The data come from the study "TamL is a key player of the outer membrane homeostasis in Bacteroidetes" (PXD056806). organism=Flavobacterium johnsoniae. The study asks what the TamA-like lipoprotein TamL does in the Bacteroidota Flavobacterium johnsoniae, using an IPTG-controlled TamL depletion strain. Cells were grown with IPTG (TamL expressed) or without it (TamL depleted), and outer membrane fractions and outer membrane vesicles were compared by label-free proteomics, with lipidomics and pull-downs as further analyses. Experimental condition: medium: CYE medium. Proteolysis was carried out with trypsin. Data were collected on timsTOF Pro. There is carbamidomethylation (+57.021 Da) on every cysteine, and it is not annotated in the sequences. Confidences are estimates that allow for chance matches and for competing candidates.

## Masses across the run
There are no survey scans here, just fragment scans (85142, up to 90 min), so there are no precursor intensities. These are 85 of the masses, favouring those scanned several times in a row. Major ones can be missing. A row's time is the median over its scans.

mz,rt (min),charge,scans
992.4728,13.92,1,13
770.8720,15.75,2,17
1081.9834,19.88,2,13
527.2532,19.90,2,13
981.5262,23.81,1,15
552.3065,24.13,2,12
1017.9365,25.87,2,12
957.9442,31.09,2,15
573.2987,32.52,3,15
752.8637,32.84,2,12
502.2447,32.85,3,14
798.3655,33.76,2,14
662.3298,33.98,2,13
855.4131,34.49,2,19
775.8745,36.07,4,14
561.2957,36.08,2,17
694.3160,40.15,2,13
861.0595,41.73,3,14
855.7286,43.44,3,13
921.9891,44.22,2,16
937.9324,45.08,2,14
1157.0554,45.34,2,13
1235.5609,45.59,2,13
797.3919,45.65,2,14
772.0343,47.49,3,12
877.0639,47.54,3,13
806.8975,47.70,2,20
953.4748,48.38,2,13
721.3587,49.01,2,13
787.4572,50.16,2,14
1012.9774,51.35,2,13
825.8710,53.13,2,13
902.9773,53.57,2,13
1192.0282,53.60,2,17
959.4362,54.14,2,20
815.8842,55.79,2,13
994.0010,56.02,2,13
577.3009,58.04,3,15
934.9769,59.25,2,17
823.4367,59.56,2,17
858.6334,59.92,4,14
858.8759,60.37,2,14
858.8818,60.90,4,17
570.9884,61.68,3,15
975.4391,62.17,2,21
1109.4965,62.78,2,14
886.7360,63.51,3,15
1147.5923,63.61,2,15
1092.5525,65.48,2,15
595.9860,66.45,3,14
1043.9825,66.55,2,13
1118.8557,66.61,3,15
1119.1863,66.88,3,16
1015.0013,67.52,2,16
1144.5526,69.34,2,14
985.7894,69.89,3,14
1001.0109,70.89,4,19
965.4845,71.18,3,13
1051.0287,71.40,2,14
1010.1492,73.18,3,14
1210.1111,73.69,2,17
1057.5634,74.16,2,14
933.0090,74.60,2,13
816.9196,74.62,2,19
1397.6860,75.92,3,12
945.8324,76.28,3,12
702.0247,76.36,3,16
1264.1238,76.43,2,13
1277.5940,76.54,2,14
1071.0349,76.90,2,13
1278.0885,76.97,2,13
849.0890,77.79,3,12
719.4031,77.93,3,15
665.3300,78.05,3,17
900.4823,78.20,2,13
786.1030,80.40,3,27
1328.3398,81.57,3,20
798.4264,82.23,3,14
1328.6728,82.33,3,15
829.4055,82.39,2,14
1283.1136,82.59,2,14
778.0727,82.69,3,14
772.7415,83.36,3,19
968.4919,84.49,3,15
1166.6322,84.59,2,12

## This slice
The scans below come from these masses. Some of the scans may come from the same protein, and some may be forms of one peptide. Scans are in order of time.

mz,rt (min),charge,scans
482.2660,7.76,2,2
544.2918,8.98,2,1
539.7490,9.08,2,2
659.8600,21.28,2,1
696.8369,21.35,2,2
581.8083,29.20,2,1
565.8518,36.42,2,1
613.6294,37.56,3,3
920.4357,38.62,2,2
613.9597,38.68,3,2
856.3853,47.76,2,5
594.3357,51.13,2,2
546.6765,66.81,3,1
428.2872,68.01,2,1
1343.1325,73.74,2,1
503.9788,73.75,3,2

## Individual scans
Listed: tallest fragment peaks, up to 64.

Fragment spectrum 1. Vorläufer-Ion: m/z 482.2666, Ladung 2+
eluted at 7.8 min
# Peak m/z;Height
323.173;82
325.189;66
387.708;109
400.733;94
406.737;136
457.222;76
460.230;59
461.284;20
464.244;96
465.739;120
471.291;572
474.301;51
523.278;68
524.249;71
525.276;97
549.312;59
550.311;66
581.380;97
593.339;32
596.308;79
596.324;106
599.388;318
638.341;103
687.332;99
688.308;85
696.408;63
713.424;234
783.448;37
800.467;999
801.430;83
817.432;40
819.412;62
Candidate: YSNKPNLK
Probability: 99%
Close rivals: nothing close
From: Candidate beta-glucosidase Glycoside hydrolase family 3 (Fjoh_3392, A5FEF5)
Fragment assignments:
m/z 325.19: int PNL
m/z 400.73: y7(2+)
m/z 471.29: y4
m/z 599.39: y5
m/z 696.41: y6-NH3
m/z 713.42: y6
m/z 783.45: y7-NH3
m/z 800.47: y7
m/z 817.43: b7

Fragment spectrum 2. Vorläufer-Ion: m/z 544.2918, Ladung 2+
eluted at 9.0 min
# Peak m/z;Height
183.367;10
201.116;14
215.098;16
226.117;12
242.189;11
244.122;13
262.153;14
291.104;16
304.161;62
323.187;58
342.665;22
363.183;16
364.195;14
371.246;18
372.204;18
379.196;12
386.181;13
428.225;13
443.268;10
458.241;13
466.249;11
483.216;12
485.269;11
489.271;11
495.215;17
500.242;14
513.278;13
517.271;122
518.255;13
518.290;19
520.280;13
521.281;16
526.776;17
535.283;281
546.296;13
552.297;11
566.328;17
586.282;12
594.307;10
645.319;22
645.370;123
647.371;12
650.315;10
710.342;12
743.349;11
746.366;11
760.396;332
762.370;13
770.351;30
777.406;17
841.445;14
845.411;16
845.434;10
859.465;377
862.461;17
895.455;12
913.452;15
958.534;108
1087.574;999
Candidate: EVVDKNVER
Probability: 99%
Close rivals: nothing close
From: Candidate beta-glucosidase Glycoside hydrolase family 3 (Fjoh_3392, A5FEF5)
Fragment assignments:
m/z 304.16: y2
m/z 323.19: y5(2+)
m/z 500.24: y4-NH3
m/z 517.27: y4
m/z 535.28: prec-H2O(2+)
m/z 645.37: y5
m/z 760.40: y6
m/z 841.45: y7-H2O
m/z 859.47: y7
m/z 895.46: b8-H2O
m/z 913.45: b8
m/z 958.53: y8
m/z 1087.57: prec

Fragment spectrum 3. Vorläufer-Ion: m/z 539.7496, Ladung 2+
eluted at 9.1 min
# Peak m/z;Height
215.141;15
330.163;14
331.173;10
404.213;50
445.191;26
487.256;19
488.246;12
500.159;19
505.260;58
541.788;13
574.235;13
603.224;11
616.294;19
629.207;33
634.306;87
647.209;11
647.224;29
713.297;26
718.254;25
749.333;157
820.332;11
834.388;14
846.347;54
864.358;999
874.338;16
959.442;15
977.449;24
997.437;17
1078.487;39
Candidate: TIDDETGEAK
Probability: 99%
Close rivals: nothing close
From: DUF2147 domain-containing protein (BKM63_14835, A0A1J7CQ59)
Fragment assignments:
m/z 215.14: b2
m/z 330.16: b3
m/z 404.21: y4
m/z 445.19: b4
m/z 487.26: y5-H2O
m/z 505.26: y5
m/z 574.24: b5
m/z 616.29: y6-H2O
m/z 634.31: y6
m/z 749.33: y7
m/z 846.35: y8-H2O
m/z 864.36: y8
m/z 959.44: y9-H2O
m/z 977.45: y9
m/z 1078.49: prec

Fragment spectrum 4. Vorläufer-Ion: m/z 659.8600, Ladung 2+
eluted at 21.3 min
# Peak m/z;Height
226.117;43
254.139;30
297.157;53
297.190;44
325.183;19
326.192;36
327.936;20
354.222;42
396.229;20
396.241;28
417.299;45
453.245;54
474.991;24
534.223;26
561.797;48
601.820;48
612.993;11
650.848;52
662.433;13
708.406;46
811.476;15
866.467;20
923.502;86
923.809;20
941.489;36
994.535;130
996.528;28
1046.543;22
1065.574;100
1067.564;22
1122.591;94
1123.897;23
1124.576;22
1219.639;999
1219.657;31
Candidate: VPGAAGGTYEIKR
Probability: 99%
Close rivals: nothing close
From: Candidate beta-glucosidase Glycoside hydrolase family 3 (Fjoh_3392, A5FEF5)
Fragment assignments:
m/z 226.12: int PGA
m/z 297.16: int PGAA
m/z 297.19: a4
m/z 325.18: b4
m/z 396.23: b5
m/z 453.25: b6
m/z 561.80: y11(2+)
m/z 601.82: y12-NH3(2+)
m/z 650.85: prec-H2O(2+)
m/z 708.41: y5
m/z 866.47: y7
m/z 923.50: y8
m/z 994.54: y9
m/z 1065.57: y10
m/z 1122.59: y11
m/z 1219.64: y12

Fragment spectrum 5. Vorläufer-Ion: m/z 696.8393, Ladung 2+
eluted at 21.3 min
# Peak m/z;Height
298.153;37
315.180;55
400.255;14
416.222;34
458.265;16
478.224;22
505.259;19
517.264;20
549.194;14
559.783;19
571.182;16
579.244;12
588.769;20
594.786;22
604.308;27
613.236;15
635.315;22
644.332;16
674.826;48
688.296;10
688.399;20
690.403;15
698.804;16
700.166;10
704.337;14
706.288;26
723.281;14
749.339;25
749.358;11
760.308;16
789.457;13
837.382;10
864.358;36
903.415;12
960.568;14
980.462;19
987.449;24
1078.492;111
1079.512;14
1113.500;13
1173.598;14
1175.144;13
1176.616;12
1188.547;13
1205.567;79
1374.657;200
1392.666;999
Against scan 3, the neutral mass is about 314.18 Da heavier. Shared peaks include that scan's y5, y7 and y8. Shifted by that mass: that scan's b3 to 644.33 (b5 here).
Candidate: WKTIDDETGEAK
Probability: 90%
Close rivals: nothing close
From: DUF2147 domain-containing protein (BKM63_14835, A0A1J7CQ59)
Fragment assignments:
m/z 298.15: b2-NH3
m/z 315.18: b2
m/z 416.22: b3
m/z 505.26: y5
m/z 594.79: y11-H2O(2+)
m/z 644.33: b5
m/z 749.34: y7
m/z 864.36: y8
m/z 1078.49: y10
m/z 1392.67: prec

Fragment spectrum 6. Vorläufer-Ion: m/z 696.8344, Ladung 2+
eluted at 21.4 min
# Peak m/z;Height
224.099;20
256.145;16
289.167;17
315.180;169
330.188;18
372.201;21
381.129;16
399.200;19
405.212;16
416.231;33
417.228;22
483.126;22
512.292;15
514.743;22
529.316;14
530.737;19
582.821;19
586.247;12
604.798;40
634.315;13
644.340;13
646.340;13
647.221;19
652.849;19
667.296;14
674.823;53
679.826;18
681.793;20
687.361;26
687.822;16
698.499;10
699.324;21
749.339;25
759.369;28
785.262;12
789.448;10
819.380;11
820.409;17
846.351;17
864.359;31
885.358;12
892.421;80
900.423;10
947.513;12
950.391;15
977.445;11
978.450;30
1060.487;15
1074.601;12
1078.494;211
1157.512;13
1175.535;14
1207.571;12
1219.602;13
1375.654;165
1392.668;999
Same precursor as scan 5 and at about the same time. Shared peaks include scan 5's b2, b3, b5, y7, y8 and y10.
Candidate: WKTIDDETGEAK
Probability: 99%
Close rivals: nothing close
From: DUF2147 domain-containing protein (BKM63_14835, A0A1J7CQ59)
Fragment assignments:
m/z 315.18: b2
m/z 399.20: b3-NH3
m/z 416.23: b3
m/z 512.29: b4-NH3
m/z 514.74: b9-H2O(2+)
m/z 529.32: b4
m/z 530.74: y10-H2O(2+)
m/z 634.32: y6
m/z 644.34: b5
m/z 749.34: y7
m/z 759.37: b6
m/z 846.35: y8-H2O
m/z 864.36: y8
m/z 977.45: y9
m/z 1060.49: y10-H2O
m/z 1078.49: y10
m/z 1157.51: b10-H2O
m/z 1175.54: b10
m/z 1392.67: prec

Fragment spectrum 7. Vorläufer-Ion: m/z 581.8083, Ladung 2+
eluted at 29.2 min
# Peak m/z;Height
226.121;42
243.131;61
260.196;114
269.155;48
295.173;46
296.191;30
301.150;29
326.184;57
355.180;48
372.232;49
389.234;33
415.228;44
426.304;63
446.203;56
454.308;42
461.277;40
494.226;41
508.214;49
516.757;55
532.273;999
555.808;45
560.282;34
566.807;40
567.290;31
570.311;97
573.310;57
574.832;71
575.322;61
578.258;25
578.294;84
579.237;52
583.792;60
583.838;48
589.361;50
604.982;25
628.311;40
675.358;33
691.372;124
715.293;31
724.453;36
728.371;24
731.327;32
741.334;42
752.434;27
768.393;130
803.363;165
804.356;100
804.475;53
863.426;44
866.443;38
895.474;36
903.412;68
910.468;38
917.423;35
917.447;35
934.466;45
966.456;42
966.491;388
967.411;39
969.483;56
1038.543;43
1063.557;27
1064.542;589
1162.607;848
Candidate: VPGAAGGTYEIK
Probability: 90%
Close rivals: nothing close
From: Candidate beta-glucosidase Glycoside hydrolase family 3 (Fjoh_3392, A5FEF5)
Fragment assignments:
m/z 260.20: y2
m/z 389.23: y3
m/z 532.27: y11(2+)
m/z 903.41: b10
m/z 966.49: y10
m/z 1063.56: y11
m/z 1162.61: prec

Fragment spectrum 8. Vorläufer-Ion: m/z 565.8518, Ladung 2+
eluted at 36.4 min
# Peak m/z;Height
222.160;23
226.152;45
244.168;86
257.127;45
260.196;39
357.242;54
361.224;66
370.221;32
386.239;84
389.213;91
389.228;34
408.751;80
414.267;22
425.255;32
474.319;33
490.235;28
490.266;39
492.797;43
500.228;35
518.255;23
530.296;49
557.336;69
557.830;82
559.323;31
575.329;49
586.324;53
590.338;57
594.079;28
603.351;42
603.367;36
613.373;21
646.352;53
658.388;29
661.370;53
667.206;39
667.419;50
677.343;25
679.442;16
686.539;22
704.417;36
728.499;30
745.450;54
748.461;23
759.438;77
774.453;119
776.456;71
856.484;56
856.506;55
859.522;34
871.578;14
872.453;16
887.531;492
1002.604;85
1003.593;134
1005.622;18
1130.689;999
Candidate: KKEGFLALPK
Probability: 99%
Close rivals: nothing close
From: Candidate beta-glucosidase Glycoside hydrolase family 3 (Fjoh_3392, A5FEF5)
Fragment assignments:
m/z 244.17: y2
m/z 386.24: b3
m/z 425.26: b4-H2O
m/z 492.80: b9(2+)
m/z 557.34: prec-NH3(2+)
m/z 590.34: b5
m/z 745.45: y7
m/z 774.45: b7
m/z 856.48: y8-H2O
m/z 887.53: b8
m/z 1002.60: y9
m/z 1130.69: prec

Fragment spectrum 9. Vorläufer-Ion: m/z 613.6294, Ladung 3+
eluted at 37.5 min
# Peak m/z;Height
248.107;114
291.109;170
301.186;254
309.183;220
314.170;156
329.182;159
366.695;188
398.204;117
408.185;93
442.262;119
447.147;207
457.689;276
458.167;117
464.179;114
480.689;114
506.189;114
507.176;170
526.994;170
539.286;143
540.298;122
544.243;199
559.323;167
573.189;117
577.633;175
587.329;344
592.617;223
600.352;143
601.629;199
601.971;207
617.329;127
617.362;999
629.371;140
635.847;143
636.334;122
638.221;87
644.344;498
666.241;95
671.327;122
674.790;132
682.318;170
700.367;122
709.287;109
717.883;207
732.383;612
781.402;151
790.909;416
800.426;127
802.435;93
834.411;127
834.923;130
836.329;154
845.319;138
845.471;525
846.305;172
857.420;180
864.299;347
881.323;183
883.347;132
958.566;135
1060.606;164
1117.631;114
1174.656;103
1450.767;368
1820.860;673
Candidate: DGSEYNGGTILDPTSGKK
Probability: 90%
Close rivals: nothing close
From: DUF2147 domain-containing protein (BKM63_14835, A0A1J7CQ59)
Fragment assignments:
m/z 309.18: y6(2+)
m/z 329.18: int GGTI
m/z 366.70: y7(2+)
m/z 464.18: int EYNG
m/z 587.33: y12(2+)
m/z 617.36: y6
m/z 635.85: y13-NH3(2+)
m/z 644.34: y13(2+)
m/z 666.24: b6
m/z 732.38: y7
m/z 781.40: y15-H2O(2+)
m/z 845.47: y8
m/z 864.30: b9-NH3
m/z 881.32: b9
m/z 958.57: y9
m/z 1450.77: y14

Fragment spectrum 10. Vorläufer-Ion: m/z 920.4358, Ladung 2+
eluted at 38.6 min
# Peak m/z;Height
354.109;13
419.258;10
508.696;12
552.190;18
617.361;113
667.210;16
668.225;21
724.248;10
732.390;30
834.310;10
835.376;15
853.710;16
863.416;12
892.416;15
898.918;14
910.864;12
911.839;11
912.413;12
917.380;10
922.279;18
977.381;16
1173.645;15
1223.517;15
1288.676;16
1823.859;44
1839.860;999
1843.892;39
Candidate: DGSEYN(+0.98)GGTILDPTSGKK
Probability: 90%
Close rivals: nothing close
From: DUF2147 domain-containing protein (BKM63_14835, A0A1J7CQ59)
Fragment assignments:
m/z 419.26: y4
m/z 552.19: b5
m/z 617.36: y6
m/z 667.21: b6
m/z 724.25: b7
m/z 732.39: y7
m/z 977.38: b10-H2O
m/z 1173.65: y12
m/z 1223.52: b12
m/z 1288.68: y13
m/z 1839.86: prec

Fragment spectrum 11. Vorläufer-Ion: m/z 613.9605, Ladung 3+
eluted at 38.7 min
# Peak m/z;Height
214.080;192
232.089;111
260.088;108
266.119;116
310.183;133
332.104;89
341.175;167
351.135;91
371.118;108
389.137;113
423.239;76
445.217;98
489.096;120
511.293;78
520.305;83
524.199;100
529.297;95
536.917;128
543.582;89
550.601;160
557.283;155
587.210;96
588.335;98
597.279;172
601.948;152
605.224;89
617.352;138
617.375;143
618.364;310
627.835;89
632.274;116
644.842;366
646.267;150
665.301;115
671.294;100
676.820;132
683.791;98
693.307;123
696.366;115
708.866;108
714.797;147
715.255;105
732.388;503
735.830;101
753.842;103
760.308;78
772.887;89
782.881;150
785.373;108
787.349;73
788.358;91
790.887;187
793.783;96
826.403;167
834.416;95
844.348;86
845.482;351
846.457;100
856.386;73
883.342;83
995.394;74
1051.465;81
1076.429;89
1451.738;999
Against scan 9, this peptide measures about 0.99 Da heavier. Recurring here: that scan's y6, y7 and y8. Moved by the same mass, divided by the ion's charge: scan 9's y13(2+) to 644.84, y14 to 1451.74.
Candidate: DGSEYN(+0.98)GGTILDPTSGKK
Probability: 85%
Close rivals: nothing close
From: DUF2147 domain-containing protein (BKM63_14835, A0A1J7CQ59)
Fragment assignments:
m/z 232.09: a3
m/z 260.09: b3
m/z 371.12: b4-H2O
m/z 389.14: b4
m/z 423.24: y8(2+)
m/z 520.31: y5
m/z 617.35: y6
m/z 644.84: y13(2+)
m/z 732.39: y7
m/z 790.89: y15(2+)
m/z 834.42: y16(2+)
m/z 845.48: y8
m/z 995.39: b10
m/z 1451.74: y14

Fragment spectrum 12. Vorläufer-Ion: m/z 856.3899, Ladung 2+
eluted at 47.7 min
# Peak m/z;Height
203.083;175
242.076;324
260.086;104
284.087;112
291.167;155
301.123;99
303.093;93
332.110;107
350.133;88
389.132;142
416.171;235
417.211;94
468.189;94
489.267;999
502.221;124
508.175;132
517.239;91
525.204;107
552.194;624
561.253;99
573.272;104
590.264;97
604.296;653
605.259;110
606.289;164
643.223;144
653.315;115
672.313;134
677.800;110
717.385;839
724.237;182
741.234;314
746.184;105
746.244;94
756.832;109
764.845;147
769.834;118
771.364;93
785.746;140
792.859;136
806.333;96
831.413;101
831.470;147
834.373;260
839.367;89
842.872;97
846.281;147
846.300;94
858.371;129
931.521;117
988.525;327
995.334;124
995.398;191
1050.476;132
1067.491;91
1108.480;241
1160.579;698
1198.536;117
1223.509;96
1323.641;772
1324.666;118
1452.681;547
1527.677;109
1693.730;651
Relative to scan 10, this peptide measures about 128.09 Da lighter. The peaks in common include that scan's b5, b7 and b12. Shifted by that mass: that scan's y4 to 291.17 (y3 here), y6 to 489.27 (y5 here), y7 to 604.30 (y6 here), y13 to 1160.58 (y12 here).
Candidate: DGSEYN(+0.98)GGTILDPTSGK
Probability: 95%
Close rivals: nothing close
From: DUF2147 domain-containing protein (BKM63_14835, A0A1J7CQ59)
Fragment assignments:
m/z 242.08: b3-H2O
m/z 260.09: b3
m/z 291.17: y3
m/z 389.13: b4
m/z 489.27: y5
m/z 552.19: b5
m/z 604.30: y6
m/z 653.32: y13-H2O(2+)
m/z 717.39: y7
m/z 724.24: b7
m/z 931.52: y9
m/z 988.53: y10
m/z 995.40: b10
m/z 1108.48: b11
m/z 1160.58: y12
m/z 1223.51: b12
m/z 1323.64: y13
m/z 1452.68: y14

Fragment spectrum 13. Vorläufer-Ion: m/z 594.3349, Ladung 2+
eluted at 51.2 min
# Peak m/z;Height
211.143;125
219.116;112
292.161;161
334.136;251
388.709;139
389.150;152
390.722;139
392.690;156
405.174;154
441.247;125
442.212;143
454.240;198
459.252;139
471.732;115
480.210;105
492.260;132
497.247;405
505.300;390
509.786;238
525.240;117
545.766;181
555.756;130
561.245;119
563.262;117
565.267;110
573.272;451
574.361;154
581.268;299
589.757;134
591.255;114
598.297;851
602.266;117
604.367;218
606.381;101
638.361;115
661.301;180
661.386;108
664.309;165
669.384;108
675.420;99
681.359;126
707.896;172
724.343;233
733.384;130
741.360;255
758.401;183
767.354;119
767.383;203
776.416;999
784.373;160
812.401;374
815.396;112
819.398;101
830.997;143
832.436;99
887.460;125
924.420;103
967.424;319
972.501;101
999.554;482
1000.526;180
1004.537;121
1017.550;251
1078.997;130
Candidate: GIQLN(+0.98)GVGTSIK
Probability: 85%
Close rivals: nothing close
From: Candidate beta-glucosidase Glycoside hydrolase family 3 (Fjoh_3392, A5FEF5)
Fragment assignments:
m/z 388.71: y8(2+)
m/z 505.30: y5
m/z 604.37: y6
m/z 661.39: y7
m/z 758.40: y8-H2O
m/z 776.42: y8
m/z 999.55: y10-H2O
m/z 1000.53: y10-NH3
m/z 1017.55: y10

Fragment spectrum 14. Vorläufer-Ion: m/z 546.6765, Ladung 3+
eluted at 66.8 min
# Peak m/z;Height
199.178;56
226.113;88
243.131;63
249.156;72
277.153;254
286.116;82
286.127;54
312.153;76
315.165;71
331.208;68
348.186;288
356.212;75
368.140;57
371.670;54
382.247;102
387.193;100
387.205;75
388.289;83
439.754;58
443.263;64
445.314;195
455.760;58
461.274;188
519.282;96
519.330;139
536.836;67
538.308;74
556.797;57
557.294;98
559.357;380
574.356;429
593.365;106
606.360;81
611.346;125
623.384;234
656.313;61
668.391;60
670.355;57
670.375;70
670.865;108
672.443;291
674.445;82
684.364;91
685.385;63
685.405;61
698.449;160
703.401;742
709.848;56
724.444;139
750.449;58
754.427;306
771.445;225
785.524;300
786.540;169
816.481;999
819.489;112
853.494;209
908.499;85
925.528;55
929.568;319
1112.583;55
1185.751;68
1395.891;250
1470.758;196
Candidate: NKPILGMVIINGLKK
Probability: 99%
Close rivals: nothing close
From: DUF2147 domain-containing protein (BKM63_14835, A0A1J7CQ59)
Fragment assignments:
m/z 388.29: y3
m/z 445.31: y4
m/z 536.84: y10(2+)
m/z 559.36: y5
m/z 593.37: y11(2+)
m/z 606.36: b6-NH3
m/z 623.38: b6
m/z 672.44: y6
m/z 698.45: y13(2+)
m/z 754.43: b7
m/z 785.52: y7
m/z 853.49: b8
m/z 1185.75: y11
m/z 1395.89: y13

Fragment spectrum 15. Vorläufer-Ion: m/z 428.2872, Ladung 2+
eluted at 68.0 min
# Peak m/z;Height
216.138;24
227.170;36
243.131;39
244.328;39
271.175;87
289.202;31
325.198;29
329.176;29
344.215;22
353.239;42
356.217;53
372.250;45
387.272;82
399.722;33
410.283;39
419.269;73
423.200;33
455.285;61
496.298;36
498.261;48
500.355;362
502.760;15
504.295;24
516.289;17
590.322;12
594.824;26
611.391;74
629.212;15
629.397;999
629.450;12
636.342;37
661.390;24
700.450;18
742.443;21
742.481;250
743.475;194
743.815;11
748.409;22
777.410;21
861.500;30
Candidate: ILELVLR
Probability: 99%
Close rivals: nothing close
From: Candidate beta-glucosidase Glycoside hydrolase family 3 (Fjoh_3392, A5FEF5)
Fragment assignments:
m/z 243.13: int LE
m/z 271.18: y2-NH3
m/z 356.22: b3
m/z 387.27: y3
m/z 455.29: int LELV
m/z 500.36: y4
m/z 611.39: y5-H2O
m/z 629.40: y5
m/z 742.48: y6

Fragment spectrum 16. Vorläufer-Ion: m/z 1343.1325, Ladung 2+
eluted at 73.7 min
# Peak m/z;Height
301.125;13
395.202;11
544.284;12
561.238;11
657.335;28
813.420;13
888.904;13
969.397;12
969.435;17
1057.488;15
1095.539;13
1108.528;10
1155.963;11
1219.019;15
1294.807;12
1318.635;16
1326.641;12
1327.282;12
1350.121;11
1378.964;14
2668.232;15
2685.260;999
Candidate: NWLGTPADNPANVTYEEGVYVGYR
Probability: 90%
Close rivals: nothing close
From: Candidate beta-glucosidase Glycoside hydrolase family 3 (Fjoh_3392, A5FEF5)
Fragment assignments:
m/z 301.13: b2
m/z 395.20: y3
m/z 657.34: y5
m/z 813.42: y7
m/z 969.44: b9
m/z 1057.49: y19(2+)

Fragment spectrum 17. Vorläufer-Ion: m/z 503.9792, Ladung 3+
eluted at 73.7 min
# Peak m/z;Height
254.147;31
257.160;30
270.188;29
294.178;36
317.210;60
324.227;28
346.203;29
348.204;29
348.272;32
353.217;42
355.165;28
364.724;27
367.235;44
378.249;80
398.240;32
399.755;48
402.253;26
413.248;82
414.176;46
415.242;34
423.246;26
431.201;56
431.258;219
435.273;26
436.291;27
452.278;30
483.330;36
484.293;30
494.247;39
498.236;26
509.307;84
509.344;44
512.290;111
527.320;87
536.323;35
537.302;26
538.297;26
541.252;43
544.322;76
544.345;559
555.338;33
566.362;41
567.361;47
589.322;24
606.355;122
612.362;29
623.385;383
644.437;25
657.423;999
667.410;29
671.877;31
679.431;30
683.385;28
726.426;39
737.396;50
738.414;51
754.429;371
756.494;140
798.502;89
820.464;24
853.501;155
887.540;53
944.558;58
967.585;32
Against scan 14, the neutral mass is about 128.09 Da lighter. Recurring here: scan 14's b6, b7 and b8. Moved by the same mass: that scan's y5 to 431.26 (y4 here), y6 to 544.35 (y5 here), y7 to 657.42 (y6 here).
Candidate: NKPILGMVIINGLK
Probability: 90%
Close rivals: nothing close
From: DUF2147 domain-containing protein (BKM63_14835, A0A1J7CQ59)
Fragment assignments:
m/z 324.23: int PIL
m/z 398.24: int IING
m/z 413.25: y4-H2O
m/z 431.26: y4
m/z 435.27: b4-H2O
m/z 512.29: int PILGM
m/z 527.32: y5-NH3
m/z 544.35: y5
m/z 566.36: b5
m/z 606.36: b6-NH3
m/z 623.39: b6
m/z 657.42: y6
m/z 726.43: a7
m/z 737.40: b7-NH3
m/z 754.43: b7
m/z 756.49: y7
m/z 853.50: b8
m/z 887.54: y8
m/z 944.56: y9

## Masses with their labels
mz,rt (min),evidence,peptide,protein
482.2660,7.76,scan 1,YSNKPNLK,Candidate beta-glucosidase Glycoside hydrolase family 3 (A5FEF5)
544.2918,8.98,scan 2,EVVDKNVER,Candidate beta-glucosidase Glycoside hydrolase family 3 (A5FEF5)
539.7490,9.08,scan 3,TIDDETGEAK,DUF2147 domain-containing protein (A0A1J7CQ59)
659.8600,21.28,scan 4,VPGAAGGTYEIKR,Candidate beta-glucosidase Glycoside hydrolase family 3 (A5FEF5)
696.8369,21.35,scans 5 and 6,WKTIDDETGEAK,DUF2147 domain-containing protein (A0A1J7CQ59)
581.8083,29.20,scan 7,VPGAAGGTYEIK,Candidate beta-glucosidase Glycoside hydrolase family 3 (A5FEF5)
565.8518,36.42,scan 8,KKEGFLALPK,Candidate beta-glucosidase Glycoside hydrolase family 3 (A5FEF5)
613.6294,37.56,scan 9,DGSEYNGGTILDPTSGKK,DUF2147 domain-containing protein (A0A1J7CQ59)
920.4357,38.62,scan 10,DGSEYN(+0.98)GGTILDPTSGKK,DUF2147 domain-containing protein (A0A1J7CQ59)
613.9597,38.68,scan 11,DGSEYN(+0.98)GGTILDPTSGKK,DUF2147 domain-containing protein (A0A1J7CQ59)
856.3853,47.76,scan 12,DGSEYN(+0.98)GGTILDPTSGK,DUF2147 domain-containing protein (A0A1J7CQ59)
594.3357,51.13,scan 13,GIQLN(+0.98)GVGTSIK,Candidate beta-glucosidase Glycoside hydrolase family 3 (A5FEF5)
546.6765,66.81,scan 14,NKPILGMVIINGLKK,DUF2147 domain-containing protein (A0A1J7CQ59)
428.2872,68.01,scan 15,ILELVLR,Candidate beta-glucosidase Glycoside hydrolase family 3 (A5FEF5)
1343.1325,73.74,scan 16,NWLGTPADNPANVTYEEGVYVGYR,Candidate beta-glucosidase Glycoside hydrolase family 3 (A5FEF5)
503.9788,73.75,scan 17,NKPILGMVIINGLK,DUF2147 domain-containing protein (A0A1J7CQ59)

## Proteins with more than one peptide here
- Scans 1, 2, 4, 7, 8, 13, 15 and 16: 8 peptides of Candidate beta-glucosidase Glycoside hydrolase family 3 (Fjoh_3392, A5FEF5). These scans cover residues 105-117, 221-232, 363-378, 387-394, 490-499 and 631-654 of its 814 residues.
- Scans 3, 5, 6, 9, 10, 11, 12, 14 and 17: 6 peptides of DUF2147 domain-containing protein (BKM63_14835, A0A1J7CQ59). These scans cover residues 26-37 and 75-107 of its 142 residues.